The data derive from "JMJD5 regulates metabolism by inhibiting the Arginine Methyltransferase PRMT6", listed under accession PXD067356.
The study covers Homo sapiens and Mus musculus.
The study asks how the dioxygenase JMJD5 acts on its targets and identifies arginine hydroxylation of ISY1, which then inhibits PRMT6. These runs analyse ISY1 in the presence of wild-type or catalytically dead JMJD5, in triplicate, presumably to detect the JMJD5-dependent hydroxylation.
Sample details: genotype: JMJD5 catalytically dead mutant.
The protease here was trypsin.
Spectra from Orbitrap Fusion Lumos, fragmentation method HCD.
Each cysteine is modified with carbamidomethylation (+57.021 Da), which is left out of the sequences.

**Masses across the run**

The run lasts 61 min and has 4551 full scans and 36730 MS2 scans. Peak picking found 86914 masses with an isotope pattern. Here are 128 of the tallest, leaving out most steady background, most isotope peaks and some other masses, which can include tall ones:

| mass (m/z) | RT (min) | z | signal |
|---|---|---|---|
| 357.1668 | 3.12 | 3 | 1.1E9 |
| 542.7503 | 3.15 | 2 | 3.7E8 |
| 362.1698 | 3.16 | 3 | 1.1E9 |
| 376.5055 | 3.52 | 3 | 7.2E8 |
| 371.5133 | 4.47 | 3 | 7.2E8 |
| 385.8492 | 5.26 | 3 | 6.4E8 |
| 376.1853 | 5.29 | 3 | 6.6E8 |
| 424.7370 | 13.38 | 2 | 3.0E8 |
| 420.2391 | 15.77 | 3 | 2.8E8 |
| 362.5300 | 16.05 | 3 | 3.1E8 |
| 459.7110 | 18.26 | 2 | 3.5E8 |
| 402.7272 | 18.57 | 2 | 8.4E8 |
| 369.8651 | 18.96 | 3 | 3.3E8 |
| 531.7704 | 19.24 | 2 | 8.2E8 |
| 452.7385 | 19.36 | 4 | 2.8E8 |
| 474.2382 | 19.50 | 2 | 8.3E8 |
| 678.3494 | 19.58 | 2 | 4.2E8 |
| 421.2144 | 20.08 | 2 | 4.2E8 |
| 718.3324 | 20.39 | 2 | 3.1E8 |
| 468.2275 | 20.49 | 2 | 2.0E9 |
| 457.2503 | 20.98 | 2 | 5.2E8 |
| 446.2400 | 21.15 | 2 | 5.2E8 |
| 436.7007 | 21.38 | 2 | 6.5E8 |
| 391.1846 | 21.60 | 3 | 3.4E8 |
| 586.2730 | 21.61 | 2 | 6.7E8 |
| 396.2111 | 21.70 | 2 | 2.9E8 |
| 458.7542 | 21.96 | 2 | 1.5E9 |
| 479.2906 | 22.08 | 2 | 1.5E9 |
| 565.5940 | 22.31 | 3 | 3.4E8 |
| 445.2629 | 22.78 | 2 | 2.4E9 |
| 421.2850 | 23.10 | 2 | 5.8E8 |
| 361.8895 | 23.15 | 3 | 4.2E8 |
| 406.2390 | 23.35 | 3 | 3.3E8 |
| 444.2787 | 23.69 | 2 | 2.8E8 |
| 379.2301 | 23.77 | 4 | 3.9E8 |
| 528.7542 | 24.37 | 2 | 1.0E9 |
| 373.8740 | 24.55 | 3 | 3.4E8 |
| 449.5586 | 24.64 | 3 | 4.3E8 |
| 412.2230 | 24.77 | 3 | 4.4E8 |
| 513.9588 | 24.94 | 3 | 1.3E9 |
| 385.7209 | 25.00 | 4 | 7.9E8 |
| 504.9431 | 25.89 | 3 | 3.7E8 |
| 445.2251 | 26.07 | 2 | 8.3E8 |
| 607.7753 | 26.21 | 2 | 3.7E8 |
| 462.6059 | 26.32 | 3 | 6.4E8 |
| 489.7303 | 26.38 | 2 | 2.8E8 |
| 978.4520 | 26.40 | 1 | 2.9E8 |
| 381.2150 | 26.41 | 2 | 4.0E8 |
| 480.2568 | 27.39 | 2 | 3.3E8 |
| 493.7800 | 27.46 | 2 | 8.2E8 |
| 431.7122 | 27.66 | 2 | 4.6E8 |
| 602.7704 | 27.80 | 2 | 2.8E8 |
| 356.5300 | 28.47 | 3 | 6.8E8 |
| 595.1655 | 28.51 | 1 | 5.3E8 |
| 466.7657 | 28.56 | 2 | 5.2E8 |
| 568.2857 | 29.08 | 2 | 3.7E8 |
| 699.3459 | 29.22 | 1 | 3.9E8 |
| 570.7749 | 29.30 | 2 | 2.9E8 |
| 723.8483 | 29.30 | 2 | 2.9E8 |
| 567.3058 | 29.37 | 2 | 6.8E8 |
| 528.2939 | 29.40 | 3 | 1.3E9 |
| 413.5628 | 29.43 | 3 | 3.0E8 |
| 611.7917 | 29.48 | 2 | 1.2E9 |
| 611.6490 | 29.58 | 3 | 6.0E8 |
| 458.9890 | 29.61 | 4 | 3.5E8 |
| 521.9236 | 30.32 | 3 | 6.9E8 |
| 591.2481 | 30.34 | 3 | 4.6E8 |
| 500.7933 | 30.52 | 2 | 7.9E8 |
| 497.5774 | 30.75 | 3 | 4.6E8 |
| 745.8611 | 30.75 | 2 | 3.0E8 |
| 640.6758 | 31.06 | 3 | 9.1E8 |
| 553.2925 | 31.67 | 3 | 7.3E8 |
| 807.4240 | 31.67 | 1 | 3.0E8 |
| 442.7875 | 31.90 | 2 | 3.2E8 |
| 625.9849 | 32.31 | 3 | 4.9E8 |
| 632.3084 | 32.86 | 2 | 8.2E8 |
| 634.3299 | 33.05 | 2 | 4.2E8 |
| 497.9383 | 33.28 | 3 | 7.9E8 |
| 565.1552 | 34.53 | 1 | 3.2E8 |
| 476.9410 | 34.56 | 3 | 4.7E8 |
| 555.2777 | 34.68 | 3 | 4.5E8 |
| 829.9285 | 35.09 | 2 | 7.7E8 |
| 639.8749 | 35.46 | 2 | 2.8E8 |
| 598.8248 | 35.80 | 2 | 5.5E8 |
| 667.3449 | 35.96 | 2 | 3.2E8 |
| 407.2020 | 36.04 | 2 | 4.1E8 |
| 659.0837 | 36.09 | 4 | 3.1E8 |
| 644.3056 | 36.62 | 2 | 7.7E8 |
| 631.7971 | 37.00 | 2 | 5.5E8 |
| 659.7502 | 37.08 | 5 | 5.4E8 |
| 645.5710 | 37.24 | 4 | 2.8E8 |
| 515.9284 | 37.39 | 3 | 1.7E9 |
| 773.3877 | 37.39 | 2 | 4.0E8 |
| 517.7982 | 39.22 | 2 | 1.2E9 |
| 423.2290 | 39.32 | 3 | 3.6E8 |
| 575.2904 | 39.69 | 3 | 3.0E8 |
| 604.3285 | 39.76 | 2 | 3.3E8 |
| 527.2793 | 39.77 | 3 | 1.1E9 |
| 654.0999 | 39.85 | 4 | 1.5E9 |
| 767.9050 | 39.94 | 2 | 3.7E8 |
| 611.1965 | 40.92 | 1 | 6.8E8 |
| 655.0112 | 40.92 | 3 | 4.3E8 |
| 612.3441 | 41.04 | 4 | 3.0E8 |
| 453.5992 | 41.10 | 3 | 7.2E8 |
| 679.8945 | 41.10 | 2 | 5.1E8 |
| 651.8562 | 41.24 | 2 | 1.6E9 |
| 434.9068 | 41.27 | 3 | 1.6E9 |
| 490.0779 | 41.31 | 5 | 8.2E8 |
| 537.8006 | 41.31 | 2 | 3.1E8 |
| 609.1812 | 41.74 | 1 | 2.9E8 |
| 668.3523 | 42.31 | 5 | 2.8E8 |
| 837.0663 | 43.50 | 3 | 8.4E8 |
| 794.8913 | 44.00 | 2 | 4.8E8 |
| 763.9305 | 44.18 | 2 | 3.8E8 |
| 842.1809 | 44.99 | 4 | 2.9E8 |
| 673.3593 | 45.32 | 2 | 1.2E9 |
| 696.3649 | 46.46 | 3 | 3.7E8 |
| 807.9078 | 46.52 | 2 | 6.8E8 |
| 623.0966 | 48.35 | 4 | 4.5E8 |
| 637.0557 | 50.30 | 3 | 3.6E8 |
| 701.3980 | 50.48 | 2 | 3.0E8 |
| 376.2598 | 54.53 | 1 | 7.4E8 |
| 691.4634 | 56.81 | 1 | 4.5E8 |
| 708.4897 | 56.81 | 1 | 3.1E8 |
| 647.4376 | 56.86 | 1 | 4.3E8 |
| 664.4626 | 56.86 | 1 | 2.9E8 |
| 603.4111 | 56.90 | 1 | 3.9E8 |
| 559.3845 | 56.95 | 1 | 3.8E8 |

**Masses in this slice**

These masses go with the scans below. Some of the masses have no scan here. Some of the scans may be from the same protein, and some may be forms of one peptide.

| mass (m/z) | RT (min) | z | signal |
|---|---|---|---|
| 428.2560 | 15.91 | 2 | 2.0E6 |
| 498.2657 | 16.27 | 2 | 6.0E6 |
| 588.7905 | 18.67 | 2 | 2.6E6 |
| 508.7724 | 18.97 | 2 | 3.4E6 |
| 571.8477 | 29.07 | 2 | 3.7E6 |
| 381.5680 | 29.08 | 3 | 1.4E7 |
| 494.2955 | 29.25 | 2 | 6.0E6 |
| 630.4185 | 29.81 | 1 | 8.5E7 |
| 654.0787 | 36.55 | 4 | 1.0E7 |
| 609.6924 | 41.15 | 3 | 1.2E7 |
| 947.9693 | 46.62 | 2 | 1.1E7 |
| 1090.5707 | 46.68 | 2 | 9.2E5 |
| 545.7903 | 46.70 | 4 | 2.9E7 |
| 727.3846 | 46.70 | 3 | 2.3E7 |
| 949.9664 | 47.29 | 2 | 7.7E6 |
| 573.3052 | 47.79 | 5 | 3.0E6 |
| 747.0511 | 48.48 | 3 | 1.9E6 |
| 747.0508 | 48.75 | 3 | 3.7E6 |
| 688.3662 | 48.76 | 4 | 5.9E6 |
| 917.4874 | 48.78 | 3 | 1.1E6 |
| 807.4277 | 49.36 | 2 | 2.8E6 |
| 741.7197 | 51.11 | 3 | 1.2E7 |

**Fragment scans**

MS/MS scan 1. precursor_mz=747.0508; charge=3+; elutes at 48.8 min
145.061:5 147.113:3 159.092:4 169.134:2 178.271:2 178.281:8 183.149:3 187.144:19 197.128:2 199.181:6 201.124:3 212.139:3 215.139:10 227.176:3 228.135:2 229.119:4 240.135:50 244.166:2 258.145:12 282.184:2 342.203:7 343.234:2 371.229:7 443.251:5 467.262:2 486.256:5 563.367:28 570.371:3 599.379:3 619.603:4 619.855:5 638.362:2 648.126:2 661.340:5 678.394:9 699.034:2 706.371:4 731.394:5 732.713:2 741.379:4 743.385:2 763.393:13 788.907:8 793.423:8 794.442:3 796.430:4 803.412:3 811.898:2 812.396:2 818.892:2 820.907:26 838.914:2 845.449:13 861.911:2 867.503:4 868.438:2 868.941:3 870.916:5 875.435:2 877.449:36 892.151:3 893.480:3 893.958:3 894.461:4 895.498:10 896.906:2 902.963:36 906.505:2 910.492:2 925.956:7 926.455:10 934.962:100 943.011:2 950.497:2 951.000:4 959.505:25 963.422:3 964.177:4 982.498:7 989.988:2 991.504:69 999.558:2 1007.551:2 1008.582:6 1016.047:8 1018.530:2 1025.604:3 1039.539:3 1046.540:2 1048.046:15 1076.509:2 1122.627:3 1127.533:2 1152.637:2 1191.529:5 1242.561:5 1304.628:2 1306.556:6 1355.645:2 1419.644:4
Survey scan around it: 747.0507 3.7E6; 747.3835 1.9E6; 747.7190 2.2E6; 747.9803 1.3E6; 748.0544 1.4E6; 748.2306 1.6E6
Top hit: [Carbamyl]-TLLDIDNTRM[Oxidation]TLDDFRIK
Match confidence: probable, 90%
Other possibilities: none found
Peak labels:
* 147.113 = y1
* 563.367 = y4
* 282.184 = y4²⁺
* 678.394 = y5
* 793.423 = y6
* 906.505 = y7
* 1007.551 = y8
* 706.371 = y11²⁺
* 763.393 = y12²⁺
* 820.907 = y13²⁺
* 877.449 = y14²⁺
* 934.962 = y15²⁺
* 991.504 = y16²⁺
* 661.340 = y16³⁺
* 1048.046 = y17²⁺
* 699.034 = y17³⁺
* 145.061 = b1
* 258.145 = b2
* 371.229 = b3
* 486.256 = b4
* 731.394 = y12-CH4SO²⁺
* 788.907 = y13-CH4SO²⁺
* 811.898 = y13-H2O²⁺
* 812.396 = y13-NH3²⁺
* 845.449 = y14-CH4SO²⁺
* 868.438 = y14-H2O²⁺
* 868.941 = y14-NH3²⁺
* 902.963 = y15-CH4SO²⁺
* 925.956 = y15-H2O²⁺
* 926.455 = y15-NH3²⁺
* 959.505 = y16-CH4SO²⁺
* 982.498 = y16-H2O²⁺
* 1016.047 = y17-CH4SO²⁺
* 1039.539 = y17-NH3²⁺
* 240.135 = b2-H2O
* 343.234 = a3
* 741.379 = prec-NH3³⁺
* 187.144 = internal TL-CO
* 197.128 = internal TL-H2O
* 199.181 = internal LL-CO
* 201.124 = internal LD-CO
* 215.139 = internal TL
* 227.176 = internal LL
* 229.119 = internal LD
* 342.203 = internal LLD

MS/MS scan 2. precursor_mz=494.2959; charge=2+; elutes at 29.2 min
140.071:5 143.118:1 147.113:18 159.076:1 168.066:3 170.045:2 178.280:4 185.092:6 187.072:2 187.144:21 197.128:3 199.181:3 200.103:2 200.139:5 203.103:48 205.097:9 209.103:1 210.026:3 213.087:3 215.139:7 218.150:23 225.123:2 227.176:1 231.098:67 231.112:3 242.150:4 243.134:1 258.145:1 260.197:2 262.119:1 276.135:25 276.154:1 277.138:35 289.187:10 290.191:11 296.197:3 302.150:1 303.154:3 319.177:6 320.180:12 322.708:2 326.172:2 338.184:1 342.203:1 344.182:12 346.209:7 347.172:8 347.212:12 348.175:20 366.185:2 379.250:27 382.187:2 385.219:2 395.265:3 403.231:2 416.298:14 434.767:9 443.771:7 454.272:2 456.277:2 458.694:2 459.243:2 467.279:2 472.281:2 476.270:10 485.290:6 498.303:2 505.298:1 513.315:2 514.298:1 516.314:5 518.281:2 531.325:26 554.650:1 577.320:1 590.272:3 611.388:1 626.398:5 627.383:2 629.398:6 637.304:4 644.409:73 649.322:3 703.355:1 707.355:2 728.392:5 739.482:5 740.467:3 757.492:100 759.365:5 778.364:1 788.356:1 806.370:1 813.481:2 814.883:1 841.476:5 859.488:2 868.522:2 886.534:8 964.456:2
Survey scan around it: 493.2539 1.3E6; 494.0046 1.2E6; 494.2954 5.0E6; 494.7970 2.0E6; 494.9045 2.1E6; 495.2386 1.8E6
Top hit: TEILDRLK
Match confidence: secure, 99%
Other possibilities: none found
Peak labels:
* 147.113 = y1
* 260.197 = y2
* 416.298 = y3
* 531.325 = y4
* 644.409 = y5
* 322.708 = y5²⁺
* 757.492 = y6
* 379.250 = y6²⁺
* 886.534 = y7
* 443.771 = y7²⁺
* 231.098 = b2
* 344.182 = b3
* 728.392 = b6
* 841.476 = b7
* 513.315 = y4-H2O
* 514.298 = y4-NH3
* 626.398 = y5-H2O
* 627.383 = y5-NH3
* 739.482 = y6-H2O
* 740.467 = y6-NH3
* 868.522 = y7-H2O
* 434.767 = y7-H2O²⁺
* 213.087 = b2-H2O
* 326.172 = b3-H2O
* 203.103 = a2
* 813.481 = a7
* 485.290 = prec-H2O²⁺
* 199.181 = internal IL-CO
* 215.139 = internal EI-CO
* 225.123 = internal EI-H2O
* 227.176 = internal IL
* 243.134 = internal EI
* 342.203 = internal ILD
* 385.219 = internal LDR
* 498.303 = internal ILDR

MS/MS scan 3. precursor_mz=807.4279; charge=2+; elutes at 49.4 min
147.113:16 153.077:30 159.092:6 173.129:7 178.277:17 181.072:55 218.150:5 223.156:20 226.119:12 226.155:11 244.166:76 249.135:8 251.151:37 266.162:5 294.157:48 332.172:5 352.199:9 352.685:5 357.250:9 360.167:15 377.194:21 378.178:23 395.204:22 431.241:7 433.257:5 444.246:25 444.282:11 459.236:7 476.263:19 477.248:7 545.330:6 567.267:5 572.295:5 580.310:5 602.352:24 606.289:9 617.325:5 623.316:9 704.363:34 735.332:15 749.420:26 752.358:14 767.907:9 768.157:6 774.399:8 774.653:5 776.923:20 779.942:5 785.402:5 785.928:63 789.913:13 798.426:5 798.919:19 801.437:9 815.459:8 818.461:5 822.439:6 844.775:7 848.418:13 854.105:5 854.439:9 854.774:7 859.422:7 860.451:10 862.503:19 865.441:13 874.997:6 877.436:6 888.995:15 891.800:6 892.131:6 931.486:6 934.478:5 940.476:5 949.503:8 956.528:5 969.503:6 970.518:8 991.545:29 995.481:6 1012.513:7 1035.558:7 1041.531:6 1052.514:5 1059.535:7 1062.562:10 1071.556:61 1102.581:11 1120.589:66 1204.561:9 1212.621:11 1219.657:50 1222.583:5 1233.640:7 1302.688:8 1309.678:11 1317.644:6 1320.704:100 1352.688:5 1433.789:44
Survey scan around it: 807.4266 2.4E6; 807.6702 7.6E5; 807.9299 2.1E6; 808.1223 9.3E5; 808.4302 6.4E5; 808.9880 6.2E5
Top hit: unknown

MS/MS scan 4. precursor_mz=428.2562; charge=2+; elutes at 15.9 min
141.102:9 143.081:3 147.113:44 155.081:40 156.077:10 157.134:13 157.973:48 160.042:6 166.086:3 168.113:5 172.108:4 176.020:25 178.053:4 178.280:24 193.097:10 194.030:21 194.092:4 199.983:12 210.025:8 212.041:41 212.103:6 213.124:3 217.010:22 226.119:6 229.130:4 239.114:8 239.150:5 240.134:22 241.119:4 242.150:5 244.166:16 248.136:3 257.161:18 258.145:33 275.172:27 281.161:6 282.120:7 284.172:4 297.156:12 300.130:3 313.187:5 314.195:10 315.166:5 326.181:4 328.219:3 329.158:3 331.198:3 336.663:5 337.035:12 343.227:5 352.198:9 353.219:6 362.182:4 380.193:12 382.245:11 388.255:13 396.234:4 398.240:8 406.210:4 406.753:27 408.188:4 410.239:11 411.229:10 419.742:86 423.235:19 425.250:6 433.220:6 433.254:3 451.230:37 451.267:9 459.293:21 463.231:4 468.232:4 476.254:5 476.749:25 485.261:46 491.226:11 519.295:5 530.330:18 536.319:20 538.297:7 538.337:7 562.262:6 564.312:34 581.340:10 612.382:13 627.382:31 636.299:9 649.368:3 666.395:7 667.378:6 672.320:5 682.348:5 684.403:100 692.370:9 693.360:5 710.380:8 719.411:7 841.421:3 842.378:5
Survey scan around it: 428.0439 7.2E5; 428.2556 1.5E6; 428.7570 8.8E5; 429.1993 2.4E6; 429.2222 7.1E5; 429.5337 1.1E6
Top hit: [Carbamyl]-KGPAAIQK
Match confidence: probable, 90%
Other possibilities: none found
Peak labels:
* 147.113 = y1
* 275.172 = y2
* 388.255 = y3
* 459.293 = y4
* 530.330 = y5
* 627.382 = y6
* 314.195 = y6²⁺
* 684.403 = y7
* 172.108 = b1
* 229.130 = b2
* 326.181 = b3
* 581.340 = b6
* 257.161 = y2-H2O
* 258.145 = y2-NH3
* 667.378 = y7-NH3
* 212.103 = b2-NH3
* 380.193 = b4-NH3
* 451.230 = b5-NH3
* 226.119 = b5-NH3²⁺
* 564.312 = b6-NH3
* 692.370 = b7-NH3
* 419.742 = prec-NH3²⁺
* 240.134 = internal PAA
* 297.156 = internal GPAA
* 313.187 = internal AIQ
* 353.219 = internal PAAI

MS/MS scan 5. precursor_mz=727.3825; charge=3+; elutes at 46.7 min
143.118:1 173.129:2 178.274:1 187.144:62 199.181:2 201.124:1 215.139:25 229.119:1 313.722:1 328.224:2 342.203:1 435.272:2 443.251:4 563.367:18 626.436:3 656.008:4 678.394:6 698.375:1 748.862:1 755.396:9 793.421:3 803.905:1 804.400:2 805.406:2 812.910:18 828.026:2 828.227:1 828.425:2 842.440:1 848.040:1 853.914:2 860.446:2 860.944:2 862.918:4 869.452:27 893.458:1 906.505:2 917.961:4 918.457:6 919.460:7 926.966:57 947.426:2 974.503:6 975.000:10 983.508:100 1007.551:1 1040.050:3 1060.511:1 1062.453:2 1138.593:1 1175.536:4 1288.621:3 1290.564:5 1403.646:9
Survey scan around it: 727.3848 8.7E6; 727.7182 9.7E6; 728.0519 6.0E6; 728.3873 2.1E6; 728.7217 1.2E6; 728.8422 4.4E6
Against scan 1, the neutral mass is about 59.00 Da lighter. Shared peaks include that scan's y4, y5, y6, y7 and y8.
Top hit: TLLDIDNTRMTLDDFRIK
Match confidence: secure, 99%
Other possibilities: none found
Peak labels:
* 563.367 = y4
* 678.394 = y5
* 793.421 = y6
* 906.505 = y7
* 1007.551 = y8
* 1138.593 = y9
* 698.375 = y11²⁺
* 755.396 = y12²⁺
* 812.910 = y13²⁺
* 869.452 = y14²⁺
* 926.966 = y15²⁺
* 983.508 = y16²⁺
* 656.008 = y16³⁺
* 1040.050 = y17²⁺
* 215.139 = b2
* 328.224 = b3
* 443.251 = b4
* 803.905 = y13-H2O²⁺
* 804.400 = y13-NH3²⁺
* 860.446 = y14-H2O²⁺
* 860.944 = y14-NH3²⁺
* 917.961 = y15-H2O²⁺
* 918.457 = y15-NH3²⁺
* 974.503 = y16-H2O²⁺
* 975.000 = y16-NH3²⁺
* 187.144 = a2
* 201.124 = internal LD-CO
* 229.119 = internal LD
* 342.203 = internal LLD

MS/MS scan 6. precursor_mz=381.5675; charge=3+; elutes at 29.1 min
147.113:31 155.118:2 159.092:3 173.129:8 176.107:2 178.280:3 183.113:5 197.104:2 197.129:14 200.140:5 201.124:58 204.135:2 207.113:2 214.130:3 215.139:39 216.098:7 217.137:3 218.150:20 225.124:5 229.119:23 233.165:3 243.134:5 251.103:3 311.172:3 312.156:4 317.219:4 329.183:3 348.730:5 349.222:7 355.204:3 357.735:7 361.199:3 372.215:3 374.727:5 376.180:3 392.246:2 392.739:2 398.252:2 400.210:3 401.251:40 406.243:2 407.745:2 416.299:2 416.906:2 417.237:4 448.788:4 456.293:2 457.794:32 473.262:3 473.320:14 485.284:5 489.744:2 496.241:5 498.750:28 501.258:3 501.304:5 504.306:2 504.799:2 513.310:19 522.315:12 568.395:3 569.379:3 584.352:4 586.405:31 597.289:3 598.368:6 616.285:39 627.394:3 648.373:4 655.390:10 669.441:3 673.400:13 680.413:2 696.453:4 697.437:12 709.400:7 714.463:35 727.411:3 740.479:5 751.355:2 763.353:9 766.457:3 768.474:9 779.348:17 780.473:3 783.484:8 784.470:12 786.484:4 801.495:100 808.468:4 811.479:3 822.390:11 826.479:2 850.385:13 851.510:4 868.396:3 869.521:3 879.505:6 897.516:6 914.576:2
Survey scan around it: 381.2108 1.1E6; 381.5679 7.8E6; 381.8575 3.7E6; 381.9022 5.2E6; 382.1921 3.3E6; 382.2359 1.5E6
Top hit: VELSQLRVAK
Match confidence: secure, 99%
Other possibilities: none found
Peak labels:
* 147.113 = y1
* 218.150 = y2
* 317.219 = y3
* 473.320 = y4
* 586.405 = y5
* 714.463 = y6
* 357.735 = y6²⁺
* 801.495 = y7
* 401.251 = y7²⁺
* 914.576 = y8
* 457.794 = y8²⁺
* 522.315 = y9²⁺
* 229.119 = b2
* 826.479 = b7
* 200.140 = y2-H2O
* 456.293 = y4-NH3
* 569.379 = y5-NH3
* 697.437 = y6-NH3
* 349.222 = y6-NH3²⁺
* 783.484 = y7-H2O
* 784.470 = y7-NH3
* 392.246 = y7-H2O²⁺
* 392.739 = y7-NH3²⁺
* 448.788 = y8-H2O²⁺
* 513.310 = y9-H2O²⁺
* 808.468 = b7-H2O
* 201.124 = a2
* 215.139 = internal EL-CO
* 216.098 = internal SQ
* 225.124 = internal EL-H2O
* 243.134 = internal EL
* 311.172 = internal LSQ-H2O
* 329.183 = internal LSQ
* 398.252 = internal QLR
* 485.284 = internal SQLR
Probably co-isolated: FGRWTDYAK, charge 3, m/z 381.86; its peaks: b3 361.199, y4 496.241, y5 597.289, b6 763.353

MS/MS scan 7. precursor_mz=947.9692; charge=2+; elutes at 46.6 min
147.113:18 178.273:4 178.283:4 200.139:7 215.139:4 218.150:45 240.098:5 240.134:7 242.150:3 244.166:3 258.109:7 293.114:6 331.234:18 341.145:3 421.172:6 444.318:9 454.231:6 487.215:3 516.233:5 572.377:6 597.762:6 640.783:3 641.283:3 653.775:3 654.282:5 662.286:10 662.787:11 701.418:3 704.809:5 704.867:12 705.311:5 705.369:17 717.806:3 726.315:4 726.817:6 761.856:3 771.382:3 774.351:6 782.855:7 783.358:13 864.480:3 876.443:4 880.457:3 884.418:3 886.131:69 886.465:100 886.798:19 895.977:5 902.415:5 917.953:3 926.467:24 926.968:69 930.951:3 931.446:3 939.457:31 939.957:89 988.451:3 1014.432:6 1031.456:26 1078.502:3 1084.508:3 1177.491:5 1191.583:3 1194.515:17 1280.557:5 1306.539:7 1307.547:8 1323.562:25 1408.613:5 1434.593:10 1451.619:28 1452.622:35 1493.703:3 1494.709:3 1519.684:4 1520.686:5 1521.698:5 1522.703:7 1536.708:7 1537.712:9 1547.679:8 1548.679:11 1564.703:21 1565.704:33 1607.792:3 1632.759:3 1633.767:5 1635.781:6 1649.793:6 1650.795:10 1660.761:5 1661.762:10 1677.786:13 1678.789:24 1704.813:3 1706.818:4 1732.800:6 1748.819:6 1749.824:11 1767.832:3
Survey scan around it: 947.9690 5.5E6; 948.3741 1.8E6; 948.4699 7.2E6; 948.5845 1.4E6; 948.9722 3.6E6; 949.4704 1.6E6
Top hit: [Carbamyl]-TLNDMRQEYEQLIAK
Match confidence: uncertain, 60%
Other possibilities: none found
Peak labels:
* 147.113 = y1
* 218.150 = y2
* 331.234 = y3
* 444.318 = y4
* 572.377 = y5
* 701.418 = y6
* 864.480 = y7
* 704.867 = y11²⁺
* 487.215 = b4
* 774.351 = b6
* 902.415 = b7
* 1031.456 = b8
* 516.233 = b8²⁺
* 1194.515 = b9
* 597.762 = b9²⁺
* 1323.562 = b10
* 662.286 = b10²⁺
* 1451.619 = b11
* 726.315 = b11²⁺
* 1564.703 = b12
* 782.855 = b12²⁺
* 1677.786 = b13
* 1748.819 = b14
* 200.139 = y2-H2O
* 240.134 = b2-H2O
* 1014.432 = b8-NH3
* 1177.491 = b9-NH3
* 1306.539 = b10-NH3
* 653.775 = b10-NH3²⁺
* 1434.593 = b11-NH3
* 717.806 = b11-NH3²⁺
* 1547.679 = b12-NH3
* 1660.761 = b13-NH3
* 1536.708 = a12
* 1649.793 = a13
* 939.457 = prec-NH3²⁺
* 421.172 = internal QEY
* 654.282 = b10-NH3²⁺ iso1
* 662.787 = b10²⁺ iso1
* 705.369 = y11²⁺ iso1
* 726.817 = b11²⁺ iso1
* 783.358 = b12²⁺ iso1
* 1307.547 = b10-NH3 iso1
* 1452.622 = b11 iso1
* 1537.712 = a12 iso1
* 1548.679 = b12-NH3 iso1
* 1565.704 = b12 iso1
* 1650.795 = a13 iso1
* 1661.762 = b13-NH3 iso1
* 1678.789 = b13 iso1
* 1749.824 = b14 iso1

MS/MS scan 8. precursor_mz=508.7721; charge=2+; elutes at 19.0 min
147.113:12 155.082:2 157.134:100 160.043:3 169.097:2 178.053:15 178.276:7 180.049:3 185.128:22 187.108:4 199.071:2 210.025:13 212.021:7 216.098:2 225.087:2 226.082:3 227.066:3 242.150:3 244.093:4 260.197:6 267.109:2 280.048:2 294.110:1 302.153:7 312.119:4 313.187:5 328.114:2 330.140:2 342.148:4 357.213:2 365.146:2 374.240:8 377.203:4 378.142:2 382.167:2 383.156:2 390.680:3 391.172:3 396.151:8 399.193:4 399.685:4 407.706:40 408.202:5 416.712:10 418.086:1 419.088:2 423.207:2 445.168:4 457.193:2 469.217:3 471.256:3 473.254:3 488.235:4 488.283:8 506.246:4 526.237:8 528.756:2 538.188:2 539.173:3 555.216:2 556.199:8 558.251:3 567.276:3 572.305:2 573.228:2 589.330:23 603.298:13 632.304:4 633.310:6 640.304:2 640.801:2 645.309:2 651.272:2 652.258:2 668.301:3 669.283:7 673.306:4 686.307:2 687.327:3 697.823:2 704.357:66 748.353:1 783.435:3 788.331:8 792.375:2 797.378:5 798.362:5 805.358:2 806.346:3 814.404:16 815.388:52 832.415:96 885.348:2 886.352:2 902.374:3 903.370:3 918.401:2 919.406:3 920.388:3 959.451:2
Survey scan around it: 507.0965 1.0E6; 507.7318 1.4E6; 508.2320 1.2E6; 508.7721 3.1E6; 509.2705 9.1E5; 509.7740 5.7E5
Top hit: AIQDTNNLK
Match confidence: secure, 99%
Other possibilities: none found
Peak labels:
* 147.113 = y1
* 260.197 = y2
* 374.240 = y3
* 488.283 = y4
* 589.330 = y5
* 704.357 = y6
* 832.415 = y7
* 416.712 = y7²⁺
* 473.254 = y8²⁺
* 185.128 = b2
* 313.187 = b3
* 357.213 = y3-NH3
* 471.256 = y4-NH3
* 572.305 = y5-NH3
* 687.327 = y6-NH3
* 814.404 = y7-H2O
* 815.388 = y7-NH3
* 407.706 = y7-H2O²⁺
* 408.202 = y7-NH3²⁺
* 157.134 = a2
* 216.098 = internal TN
* 242.150 = internal IQ
* 330.140 = internal TNN
* 445.168 = internal DTNN
Probably co-isolated: ENSRGFDNPETEK, charge 3, m/z 508.23; its peaks: b2 244.093, y3 377.203, y4 506.246, y5 603.298, b7 806.346, b8 920.388

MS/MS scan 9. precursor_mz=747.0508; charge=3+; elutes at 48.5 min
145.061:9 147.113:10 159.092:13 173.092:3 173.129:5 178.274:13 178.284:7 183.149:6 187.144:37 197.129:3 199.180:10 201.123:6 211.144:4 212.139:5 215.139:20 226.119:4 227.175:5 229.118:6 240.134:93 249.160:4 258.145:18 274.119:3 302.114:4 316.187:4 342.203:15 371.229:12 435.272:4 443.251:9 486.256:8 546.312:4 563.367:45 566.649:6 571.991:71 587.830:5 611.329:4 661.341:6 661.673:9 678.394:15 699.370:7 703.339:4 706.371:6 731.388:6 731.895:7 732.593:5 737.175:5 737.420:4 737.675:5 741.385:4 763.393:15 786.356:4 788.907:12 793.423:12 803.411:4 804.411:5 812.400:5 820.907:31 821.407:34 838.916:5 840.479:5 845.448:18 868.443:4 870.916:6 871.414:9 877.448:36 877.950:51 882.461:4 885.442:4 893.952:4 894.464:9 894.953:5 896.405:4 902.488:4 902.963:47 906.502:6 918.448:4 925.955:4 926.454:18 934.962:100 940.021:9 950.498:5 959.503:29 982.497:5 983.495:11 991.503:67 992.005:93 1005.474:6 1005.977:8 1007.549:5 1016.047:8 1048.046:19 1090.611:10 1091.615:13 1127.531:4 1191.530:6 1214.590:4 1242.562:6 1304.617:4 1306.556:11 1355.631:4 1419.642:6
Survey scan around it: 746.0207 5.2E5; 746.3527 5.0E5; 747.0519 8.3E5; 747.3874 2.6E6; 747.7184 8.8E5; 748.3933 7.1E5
The same precursor as scan 1 and at about the same time. Recurring here: scan 1's y11²⁺, y12²⁺, y13²⁺, y14²⁺, y15²⁺, y16²⁺, y16³⁺ and y17²⁺.
Top hit: [Carbamyl]-TLLDIDNTRM[Oxidation]TLDDFRIK
Match confidence: probable, 90%
Other possibilities: none found
Peak labels:
* 147.113 = y1
* 563.367 = y4
* 678.394 = y5
* 793.423 = y6
* 906.502 = y7
* 1007.549 = y8
* 706.371 = y11²⁺
* 763.393 = y12²⁺
* 820.907 = y13²⁺
* 877.448 = y14²⁺
* 934.962 = y15²⁺
* 991.503 = y16²⁺
* 661.341 = y16³⁺
* 1048.046 = y17²⁺
* 145.061 = b1
* 258.145 = b2
* 371.229 = b3
* 486.256 = b4
* 788.907 = y13-CH4SO²⁺
* 812.400 = y13-NH3²⁺
* 845.448 = y14-CH4SO²⁺
* 868.443 = y14-H2O²⁺
* 902.963 = y15-CH4SO²⁺
* 925.955 = y15-H2O²⁺
* 926.454 = y15-NH3²⁺
* 959.503 = y16-CH4SO²⁺
* 982.497 = y16-H2O²⁺
* 1016.047 = y17-CH4SO²⁺
* 240.134 = b2-H2O
* 1214.590 = b10-H2O
* 187.144 = internal TL-CO
* 197.129 = internal TL-H2O
* 199.180 = internal LL-CO
* 201.123 = internal LD-CO
* 215.139 = internal TL
* 227.175 = internal LL
* 229.118 = internal LD
* 342.203 = internal LLD
* 661.673 = y16³⁺ iso1
* 821.407 = y13²⁺ iso1
* 877.950 = y14²⁺ iso1
* 992.005 = y16²⁺ iso1

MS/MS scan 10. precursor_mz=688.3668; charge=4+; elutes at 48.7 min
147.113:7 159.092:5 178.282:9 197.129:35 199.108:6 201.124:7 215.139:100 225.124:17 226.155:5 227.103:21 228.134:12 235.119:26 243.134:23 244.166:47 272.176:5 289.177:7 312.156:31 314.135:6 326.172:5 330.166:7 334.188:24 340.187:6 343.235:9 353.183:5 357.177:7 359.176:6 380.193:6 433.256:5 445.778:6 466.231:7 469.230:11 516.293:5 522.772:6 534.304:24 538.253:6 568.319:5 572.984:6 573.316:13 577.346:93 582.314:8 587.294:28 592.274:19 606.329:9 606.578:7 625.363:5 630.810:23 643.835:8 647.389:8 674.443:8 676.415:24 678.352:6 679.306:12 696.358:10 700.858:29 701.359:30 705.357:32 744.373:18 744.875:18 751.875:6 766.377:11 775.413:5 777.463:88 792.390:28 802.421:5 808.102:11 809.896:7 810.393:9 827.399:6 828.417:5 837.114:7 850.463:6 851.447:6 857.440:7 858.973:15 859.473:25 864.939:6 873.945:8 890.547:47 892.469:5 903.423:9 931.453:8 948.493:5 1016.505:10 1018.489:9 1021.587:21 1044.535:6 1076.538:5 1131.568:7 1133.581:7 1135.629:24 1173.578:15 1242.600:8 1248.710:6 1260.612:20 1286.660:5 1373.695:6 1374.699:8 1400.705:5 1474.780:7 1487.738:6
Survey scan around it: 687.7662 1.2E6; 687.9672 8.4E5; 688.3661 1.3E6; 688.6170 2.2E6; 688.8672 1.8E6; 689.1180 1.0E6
Top hit: EISPEVEHIPEIEINMLTVPHVPK
Match confidence: secure, 99%
Other possibilities: none found
Peak labels:
* 147.113 = y1
* 244.166 = y2
* 343.235 = y3
* 577.346 = y5
* 289.177 = y5²⁺
* 676.415 = y6
* 777.463 = y7
* 890.547 = y8
* 445.778 = y8²⁺
* 1021.587 = y9
* 1135.629 = y10
* 568.319 = y10²⁺
* 1248.710 = y11
* 858.973 = y15²⁺
* 572.984 = y15³⁺
* 775.413 = y20³⁺
* 243.134 = b2
* 330.166 = b3
* 1131.568 = b10
* 1260.612 = b11
* 630.810 = b11²⁺
* 1373.695 = b12
* 751.875 = b13²⁺
* 226.155 = y2-H2O
* 850.463 = y15-NH3²⁺
* 225.124 = b2-H2O
* 312.156 = b3-H2O
* 538.253 = b5-H2O
* 903.423 = b8-H2O
* 1016.505 = b9-H2O
* 1242.600 = b11-H2O
* 678.352 = b12-H2O²⁺
* 215.139 = a2
* 197.129 = internal VP
* 199.108 = internal PE-CO
* 201.124 = internal IS
* 227.103 = internal PE
* 228.134 = internal IN
* 235.119 = internal PH
* 314.135 = internal SPE
* 326.172 = internal PEV
* 334.188 = internal VPH
* 340.187 = internal IPE
* 357.177 = internal EIN
* 359.176 = internal INM
* 380.193 = internal EHI
* 433.256 = internal VPHV
* 469.230 = internal PEIE
* 582.314 = internal PEIEI
* 592.274 = internal PEVEH
* 696.358 = internal PEIEIN
* 705.357 = internal PEVEHI
* 859.473 = y15²⁺ iso1
* 1374.699 = b12 iso1

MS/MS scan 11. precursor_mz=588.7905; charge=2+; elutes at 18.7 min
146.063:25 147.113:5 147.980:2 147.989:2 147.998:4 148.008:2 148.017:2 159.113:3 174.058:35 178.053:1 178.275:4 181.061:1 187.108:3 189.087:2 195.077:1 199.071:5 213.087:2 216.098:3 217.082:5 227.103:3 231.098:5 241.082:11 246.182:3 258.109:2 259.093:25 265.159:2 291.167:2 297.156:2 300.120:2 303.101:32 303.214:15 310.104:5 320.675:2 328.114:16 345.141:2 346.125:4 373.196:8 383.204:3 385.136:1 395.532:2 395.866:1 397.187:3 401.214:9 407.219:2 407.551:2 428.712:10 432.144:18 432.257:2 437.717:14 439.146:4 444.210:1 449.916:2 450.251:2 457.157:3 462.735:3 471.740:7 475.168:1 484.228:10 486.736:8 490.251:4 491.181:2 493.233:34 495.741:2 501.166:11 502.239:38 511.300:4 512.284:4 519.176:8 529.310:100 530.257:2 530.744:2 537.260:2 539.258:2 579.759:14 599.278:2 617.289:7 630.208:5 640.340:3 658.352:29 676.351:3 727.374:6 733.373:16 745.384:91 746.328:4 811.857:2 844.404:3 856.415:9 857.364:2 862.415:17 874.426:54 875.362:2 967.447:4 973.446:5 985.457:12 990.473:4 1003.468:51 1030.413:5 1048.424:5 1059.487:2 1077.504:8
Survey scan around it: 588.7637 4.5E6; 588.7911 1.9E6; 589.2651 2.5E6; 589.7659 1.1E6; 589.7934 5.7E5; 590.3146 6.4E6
Top hit: VSQEGSVDEVK
Match confidence: probable, 90%
Other possibilities: none found
Peak labels:
* 147.113 = y1
* 246.182 = y2
* 490.251 = y4
* 676.351 = y6
* 733.373 = y7
* 862.415 = y8
* 990.473 = y9
* 495.741 = y9²⁺
* 1077.504 = y10
* 539.258 = y10²⁺
* 187.108 = b2
* 444.210 = b4
* 844.404 = y8-H2O
* 973.446 = y9-NH3
* 486.736 = y9-H2O²⁺
* 1059.487 = y10-H2O
* 530.257 = y10-H2O²⁺
* 530.744 = y10-NH3²⁺
* 297.156 = b3-H2O
* 159.113 = a2

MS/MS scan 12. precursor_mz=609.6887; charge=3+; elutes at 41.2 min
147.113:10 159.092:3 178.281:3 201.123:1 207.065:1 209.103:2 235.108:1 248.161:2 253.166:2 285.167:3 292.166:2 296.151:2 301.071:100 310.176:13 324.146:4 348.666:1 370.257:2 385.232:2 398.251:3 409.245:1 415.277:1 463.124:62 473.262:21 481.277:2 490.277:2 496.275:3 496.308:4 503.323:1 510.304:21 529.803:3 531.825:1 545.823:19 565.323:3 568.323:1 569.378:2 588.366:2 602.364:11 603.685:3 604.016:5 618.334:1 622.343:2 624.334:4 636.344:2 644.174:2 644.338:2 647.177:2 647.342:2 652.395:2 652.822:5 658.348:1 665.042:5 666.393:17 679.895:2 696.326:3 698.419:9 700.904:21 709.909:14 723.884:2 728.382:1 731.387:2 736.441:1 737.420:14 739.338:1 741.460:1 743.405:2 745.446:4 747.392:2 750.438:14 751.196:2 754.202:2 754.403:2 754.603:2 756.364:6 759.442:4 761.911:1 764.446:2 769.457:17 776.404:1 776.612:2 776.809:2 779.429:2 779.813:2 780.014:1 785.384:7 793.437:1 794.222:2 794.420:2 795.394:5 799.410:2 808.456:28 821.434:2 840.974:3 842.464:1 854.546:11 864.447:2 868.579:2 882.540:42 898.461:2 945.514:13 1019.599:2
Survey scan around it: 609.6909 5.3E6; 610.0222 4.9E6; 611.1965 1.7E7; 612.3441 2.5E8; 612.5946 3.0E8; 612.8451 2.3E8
Top hit: LRVTVEALHALQSVYK
Match confidence: secure, 99%
Other possibilities: none found
Peak labels:
* 147.113 = y1
* 310.176 = y2
* 409.245 = y3
* 496.275 = y4
* 624.334 = y5
* 737.420 = y6
* 808.456 = y7
* 945.514 = y8
* 473.262 = y8²⁺
* 529.803 = y9²⁺
* 565.323 = y10²⁺
* 779.429 = y14²⁺
* 569.378 = b5
* 698.419 = b6
* 769.457 = b7
* 385.232 = b7²⁺
* 882.540 = b8
* 1019.599 = b9
* 510.304 = b9²⁺
* 545.823 = b10²⁺
* 602.364 = b11²⁺
* 666.393 = b12²⁺
* 709.909 = b13²⁺
* 759.442 = b14²⁺
* 840.974 = b15²⁺
* 292.166 = y2-H2O
* 253.166 = b2-NH3
* 700.904 = b13-H2O²⁺
* 750.438 = b14-H2O²⁺
* 741.460 = a7
* 854.546 = a8
* 603.685 = prec-H2O³⁺
* 604.016 = prec-NH3³⁺
* 201.123 = internal VT
* 209.103 = internal HA

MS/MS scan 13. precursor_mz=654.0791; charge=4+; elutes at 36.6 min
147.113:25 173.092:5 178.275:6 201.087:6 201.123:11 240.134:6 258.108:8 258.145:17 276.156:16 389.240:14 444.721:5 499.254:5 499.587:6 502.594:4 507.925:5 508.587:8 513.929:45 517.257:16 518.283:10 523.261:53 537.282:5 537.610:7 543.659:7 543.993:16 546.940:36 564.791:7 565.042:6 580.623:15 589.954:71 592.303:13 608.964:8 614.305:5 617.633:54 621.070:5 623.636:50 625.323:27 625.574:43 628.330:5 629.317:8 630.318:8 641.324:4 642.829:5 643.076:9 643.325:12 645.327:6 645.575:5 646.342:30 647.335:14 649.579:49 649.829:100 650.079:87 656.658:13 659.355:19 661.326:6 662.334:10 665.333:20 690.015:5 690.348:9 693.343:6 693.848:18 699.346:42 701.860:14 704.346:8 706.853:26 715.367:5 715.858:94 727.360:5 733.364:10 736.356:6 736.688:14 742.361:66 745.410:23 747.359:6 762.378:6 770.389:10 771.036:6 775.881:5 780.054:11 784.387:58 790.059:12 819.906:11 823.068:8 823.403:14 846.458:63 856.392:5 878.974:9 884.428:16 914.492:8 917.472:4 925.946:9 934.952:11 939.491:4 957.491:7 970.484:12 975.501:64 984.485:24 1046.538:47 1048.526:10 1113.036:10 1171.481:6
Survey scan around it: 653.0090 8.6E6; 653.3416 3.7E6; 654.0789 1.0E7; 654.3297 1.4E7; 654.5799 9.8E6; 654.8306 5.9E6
Top hit: DLERSMRELQATHAETVQELEK
Match confidence: secure, 99%
Other possibilities: none found
Peak labels:
* 147.113 = y1
* 276.156 = y2
* 389.240 = y3
* 518.283 = y4
* 646.342 = y5
* 745.410 = y6
* 846.458 = y7
* 975.501 = y8
* 1046.538 = y9
* 592.303 = y10²⁺
* 642.829 = y11²⁺
* 564.791 = y19⁴⁺
* 625.323 = y21⁴⁺
* 444.721 = b7²⁺
* 665.333 = b11²⁺
* 715.858 = b12²⁺
* 784.387 = b13²⁺
* 523.261 = b13³⁺
* 819.906 = b14²⁺
* 546.940 = b14³⁺
* 884.428 = b15²⁺
* 589.954 = b15³⁺
* 934.952 = b16²⁺
* 623.636 = b16³⁺
* 984.485 = b17²⁺
* 656.658 = b17³⁺
* 699.346 = b18³⁺
* 1113.036 = b19²⁺
* 780.054 = b20³⁺
* 823.068 = b21³⁺
* 258.145 = y2-H2O
* 628.330 = y5-H2O
* 629.317 = y5-NH3
* 957.491 = y8-H2O
* 733.364 = y13-H2O²⁺
* 706.853 = b12-H2O²⁺
* 775.881 = b13-NH3²⁺
* 925.946 = b16-H2O²⁺
* 201.123 = a2
* 649.579 = prec-H2O⁴⁺
* 649.829 = prec-NH3⁴⁺
* 173.092 = internal AT
* 201.087 = internal AE
* 258.108 = internal QE
* 565.042 = y19⁴⁺ iso1
* 625.574 = y21⁴⁺ iso1
* 650.079 = prec-NH3⁴⁺ iso1
* 823.403 = b21³⁺ iso1

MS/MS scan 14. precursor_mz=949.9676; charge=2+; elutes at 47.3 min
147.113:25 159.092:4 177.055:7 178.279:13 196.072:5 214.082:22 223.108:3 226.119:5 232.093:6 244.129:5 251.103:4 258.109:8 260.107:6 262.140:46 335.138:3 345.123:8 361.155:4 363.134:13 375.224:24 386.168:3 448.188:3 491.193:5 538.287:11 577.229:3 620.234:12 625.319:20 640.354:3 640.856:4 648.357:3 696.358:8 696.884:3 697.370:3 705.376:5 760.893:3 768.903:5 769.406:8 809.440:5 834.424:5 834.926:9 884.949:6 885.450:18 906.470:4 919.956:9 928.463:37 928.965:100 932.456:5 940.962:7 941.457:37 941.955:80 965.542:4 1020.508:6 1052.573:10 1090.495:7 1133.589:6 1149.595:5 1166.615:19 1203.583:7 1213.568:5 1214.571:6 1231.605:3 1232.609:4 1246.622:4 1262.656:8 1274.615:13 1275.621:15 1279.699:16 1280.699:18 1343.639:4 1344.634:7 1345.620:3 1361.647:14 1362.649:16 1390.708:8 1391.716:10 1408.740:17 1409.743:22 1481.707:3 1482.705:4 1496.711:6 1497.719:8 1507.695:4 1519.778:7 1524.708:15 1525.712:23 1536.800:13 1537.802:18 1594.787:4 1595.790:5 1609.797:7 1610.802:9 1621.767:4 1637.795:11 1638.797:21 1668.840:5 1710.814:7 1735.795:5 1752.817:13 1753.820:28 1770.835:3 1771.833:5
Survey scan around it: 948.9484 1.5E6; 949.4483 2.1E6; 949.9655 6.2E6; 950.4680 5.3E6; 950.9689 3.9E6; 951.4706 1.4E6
Top hit: [Carbamyl]-STMQELNSRLASYLDK
Match confidence: probable, 90%
Other possibilities: none found
Peak labels:
* 147.113 = y1
* 262.140 = y2
* 375.224 = y3
* 538.287 = y4
* 625.319 = y5
* 696.358 = y6
* 809.440 = y7
* 965.542 = y8
* 1052.573 = y9
* 1166.615 = y10
* 1279.699 = y11
* 640.354 = y11²⁺
* 1408.740 = y12
* 1536.800 = y13
* 768.903 = y13²⁺
* 834.424 = y14²⁺
* 884.949 = y15²⁺
* 232.093 = b2
* 363.134 = b3
* 491.193 = b4
* 620.234 = b5
* 1090.495 = b9
* 1203.583 = b10
* 1274.615 = b11
* 1361.647 = b12
* 1524.708 = b13
* 1637.795 = b14
* 1752.817 = b15
* 244.129 = y2-H2O
* 1149.595 = y10-NH3
* 1391.716 = y12-NH3
* 1519.778 = y13-NH3
* 214.082 = b2-H2O
* 345.123 = b3-H2O
* 1343.639 = b12-H2O
* 1507.695 = b13-NH3
* 1735.795 = b15-NH3
* 335.138 = a3
* 1246.622 = a11
* 1496.711 = a13
* 1609.797 = a14
* 940.962 = prec-H2O²⁺
* 941.457 = prec-NH3²⁺
* 223.108 = internal SY-CO
* 251.103 = internal SY
* 258.109 = internal QE
* 260.107 = internal MQ
* 361.155 = internal TMQ
* 640.856 = y11²⁺ iso1
* 769.406 = y13²⁺ iso1
* 834.926 = y14²⁺ iso1
* 941.955 = prec-NH3²⁺ iso1
* 1275.621 = b11 iso1
* 1280.699 = y11 iso1
* 1344.634 = b12-H2O iso1
* 1362.649 = b12 iso1
* 1409.743 = y12 iso1
* 1497.719 = a13 iso1
* 1525.712 = b13 iso1
* 1537.802 = y13 iso1
* 1610.802 = a14 iso1
* 1638.797 = b14 iso1

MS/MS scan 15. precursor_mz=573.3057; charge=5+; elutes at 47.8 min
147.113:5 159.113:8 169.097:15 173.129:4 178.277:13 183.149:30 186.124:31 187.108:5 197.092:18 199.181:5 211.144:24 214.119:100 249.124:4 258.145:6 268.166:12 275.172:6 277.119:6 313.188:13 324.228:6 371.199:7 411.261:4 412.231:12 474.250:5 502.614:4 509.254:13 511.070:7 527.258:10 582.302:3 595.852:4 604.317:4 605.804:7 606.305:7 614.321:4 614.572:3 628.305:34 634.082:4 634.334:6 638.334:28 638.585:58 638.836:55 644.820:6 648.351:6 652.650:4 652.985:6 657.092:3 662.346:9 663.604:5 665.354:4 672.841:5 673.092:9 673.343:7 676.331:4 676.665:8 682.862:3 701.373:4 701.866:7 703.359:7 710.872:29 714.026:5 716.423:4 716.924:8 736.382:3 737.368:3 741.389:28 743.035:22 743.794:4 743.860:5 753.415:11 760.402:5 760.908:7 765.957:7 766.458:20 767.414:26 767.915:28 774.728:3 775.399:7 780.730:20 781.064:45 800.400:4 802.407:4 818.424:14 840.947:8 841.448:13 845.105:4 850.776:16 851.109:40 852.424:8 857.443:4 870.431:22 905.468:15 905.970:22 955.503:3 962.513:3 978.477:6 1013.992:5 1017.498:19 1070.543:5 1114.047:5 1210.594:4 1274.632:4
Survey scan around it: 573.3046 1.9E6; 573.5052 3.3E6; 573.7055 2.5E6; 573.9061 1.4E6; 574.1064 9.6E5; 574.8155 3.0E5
Top hit: VNVPLISLAHDRCISGIFELTDHQK
Match confidence: secure, 99%
Other possibilities: none found
Peak labels:
* 147.113 = y1
* 275.172 = y2
* 412.231 = y3
* 527.258 = y4
* 628.305 = y5
* 741.389 = y6
* 371.199 = y6²⁺
* 870.431 = y7
* 1017.498 = y8
* 509.254 = y8²⁺
* 1274.632 = y11
* 852.424 = y14²⁺
* 978.477 = y16²⁺
* 652.650 = y16³⁺
* 1013.992 = y17²⁺
* 676.331 = y17³⁺
* 1070.543 = y18²⁺
* 714.026 = y18³⁺
* 1114.047 = y19²⁺
* 743.035 = y19³⁺
* 780.730 = y20³⁺
* 818.424 = y21³⁺
* 850.776 = y22³⁺
* 214.119 = b2
* 313.188 = b3
* 258.145 = y2-NH3
* 197.092 = b2-NH3
* 186.124 = a2
* 324.228 = internal PLI
* 411.261 = internal PLIS
* 652.985 = y16³⁺ iso1
* 676.665 = y17³⁺ iso1
* 781.064 = y20³⁺ iso1
* 851.109 = y22³⁺ iso1

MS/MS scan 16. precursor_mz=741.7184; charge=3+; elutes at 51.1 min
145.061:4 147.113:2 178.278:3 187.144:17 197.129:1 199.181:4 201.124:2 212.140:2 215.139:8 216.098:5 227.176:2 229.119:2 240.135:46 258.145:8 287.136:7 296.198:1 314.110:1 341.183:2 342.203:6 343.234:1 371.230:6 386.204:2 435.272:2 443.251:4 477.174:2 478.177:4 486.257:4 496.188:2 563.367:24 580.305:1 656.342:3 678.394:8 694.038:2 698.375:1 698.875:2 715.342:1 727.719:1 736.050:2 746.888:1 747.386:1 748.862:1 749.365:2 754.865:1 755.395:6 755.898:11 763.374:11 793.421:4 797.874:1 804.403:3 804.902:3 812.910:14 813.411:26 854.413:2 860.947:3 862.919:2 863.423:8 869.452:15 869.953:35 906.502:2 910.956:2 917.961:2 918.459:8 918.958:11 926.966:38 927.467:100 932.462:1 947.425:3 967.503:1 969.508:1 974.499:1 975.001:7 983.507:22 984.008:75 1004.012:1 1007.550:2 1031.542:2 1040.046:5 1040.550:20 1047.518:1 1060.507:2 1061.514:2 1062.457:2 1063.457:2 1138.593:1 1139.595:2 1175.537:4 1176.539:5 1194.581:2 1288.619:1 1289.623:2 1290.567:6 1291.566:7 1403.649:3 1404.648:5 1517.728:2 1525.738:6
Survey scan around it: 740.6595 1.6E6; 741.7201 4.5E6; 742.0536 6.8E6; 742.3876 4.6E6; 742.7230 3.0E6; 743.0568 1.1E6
Compared with scan 1, this peptide measures about 16.00 Da lighter. The peaks in common include scan 1's b3, b4, y1, y4, y5, y6, y7 and y8. Moved by the same mass, divided by the ion's charge: scan 1's y11²⁺ to 698.375, y12²⁺ to 755.395, y13²⁺ to 812.910, y14²⁺ to 869.452, y15²⁺ to 926.966.
Top hit: [Carbamyl]-TLLDIDNTRMTLDDFRIK
Match confidence: probable, 90%
Other possibilities: none found
Peak labels:
* 147.113 = y1
* 563.367 = y4
* 678.394 = y5
* 793.421 = y6
* 906.502 = y7
* 1007.550 = y8
* 1138.593 = y9
* 698.375 = y11²⁺
* 755.395 = y12²⁺
* 812.910 = y13²⁺
* 869.452 = y14²⁺
* 926.966 = y15²⁺
* 983.507 = y16²⁺
* 1040.046 = y17²⁺
* 145.061 = b1
* 258.145 = b2
* 371.230 = b3
* 486.257 = b4
* 746.888 = y12-NH3²⁺
* 804.403 = y13-NH3²⁺
* 860.947 = y14-NH3²⁺
* 917.961 = y15-H2O²⁺
* 918.459 = y15-NH3²⁺
* 974.499 = y16-H2O²⁺
* 975.001 = y16-NH3²⁺
* 1031.542 = y17-NH3²⁺
* 240.135 = b2-H2O
* 343.234 = a3
* 736.050 = prec-NH3³⁺
* 342.203 = internal LLD
* 698.875 = y11²⁺ iso1
* 747.386 = y12-NH3²⁺ iso1
* 755.898 = y12²⁺ iso1
* 804.902 = y13-NH3²⁺ iso1
* 813.411 = y13²⁺ iso1
* 918.958 = y15-NH3²⁺ iso1
* 1139.595 = y9 iso1

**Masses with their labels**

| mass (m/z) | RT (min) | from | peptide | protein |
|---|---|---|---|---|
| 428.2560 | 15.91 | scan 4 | [Carbamyl]-KGPAAIQK | KRT9 (or a close relative), a contaminant |
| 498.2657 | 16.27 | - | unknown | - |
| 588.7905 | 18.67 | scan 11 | VSQEGSVDEVK | RPGRIP1L |
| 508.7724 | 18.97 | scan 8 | AIQDTNNLK | C17orf75 (or a close relative) |
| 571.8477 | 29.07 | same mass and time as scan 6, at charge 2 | VELSQLRVAK | RPL35 |
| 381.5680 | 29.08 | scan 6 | VELSQLRVAK | RPL35 |
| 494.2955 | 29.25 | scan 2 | TEILDRLK | RPGRIP1L |
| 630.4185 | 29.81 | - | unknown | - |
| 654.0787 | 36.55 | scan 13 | DLERSMRELQATHAETVQELEK | RPGRIP1L |
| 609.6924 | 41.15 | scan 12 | LRVTVEALHALQSVYK | RPGRIP1L |
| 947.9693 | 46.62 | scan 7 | [Carbamyl]-TLNDMRQEYEQLIAK (uncertain) | KRT9 (or a close relative), a contaminant, if the peptide is right |
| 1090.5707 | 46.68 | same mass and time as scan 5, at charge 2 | TLLDIDNTRMTLDDFRIK | KRT9 (or a close relative), a contaminant |
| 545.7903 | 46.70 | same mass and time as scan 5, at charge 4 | TLLDIDNTRMTLDDFRIK | KRT9 (or a close relative), a contaminant |
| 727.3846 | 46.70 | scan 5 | TLLDIDNTRMTLDDFRIK | KRT9 (or a close relative), a contaminant |
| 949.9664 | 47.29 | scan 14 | [Carbamyl]-STMQELNSRLASYLDK | KRT9 (or a close relative), a contaminant |
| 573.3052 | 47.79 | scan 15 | VNVPLISLAHDRCISGIFELTDHQK | RPGRIP1L |
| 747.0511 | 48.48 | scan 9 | [Carbamyl]-TLLDIDNTRM[Oxidation]TLDDFRIK | KRT9 (or a close relative), a contaminant |
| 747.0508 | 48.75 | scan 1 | [Carbamyl]-TLLDIDNTRM[Oxidation]TLDDFRIK | KRT9 (or a close relative), a contaminant |
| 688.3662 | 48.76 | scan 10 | EISPEVEHIPEIEINMLTVPHVPK | RPGRIP1L |
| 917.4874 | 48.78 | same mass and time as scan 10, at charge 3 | EISPEVEHIPEIEINMLTVPHVPK | RPGRIP1L |
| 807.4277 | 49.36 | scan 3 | unknown | - |
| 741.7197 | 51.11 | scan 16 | [Carbamyl]-TLLDIDNTRMTLDDFRIK | KRT9 (or a close relative), a contaminant |

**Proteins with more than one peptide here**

- Scans 1, 4, 5, 9, 14 and 16: 3 peptides of Keratin, type I cytoskeletal 9 (KRT9, P35527), a common contaminant. These scans cover residues 155-170, 192-199 and 225-242 of its 623 residues. Scan 7 may belong here too.
- Scans 2, 10, 11, 12, 13 and 15: 6 peptides of Protein fantom (RPGRIP1L, Q68CZ1). These scans cover residues 404-411, 490-511, 880-904, 997-1031 and 1292-1307 of its 1315 residues.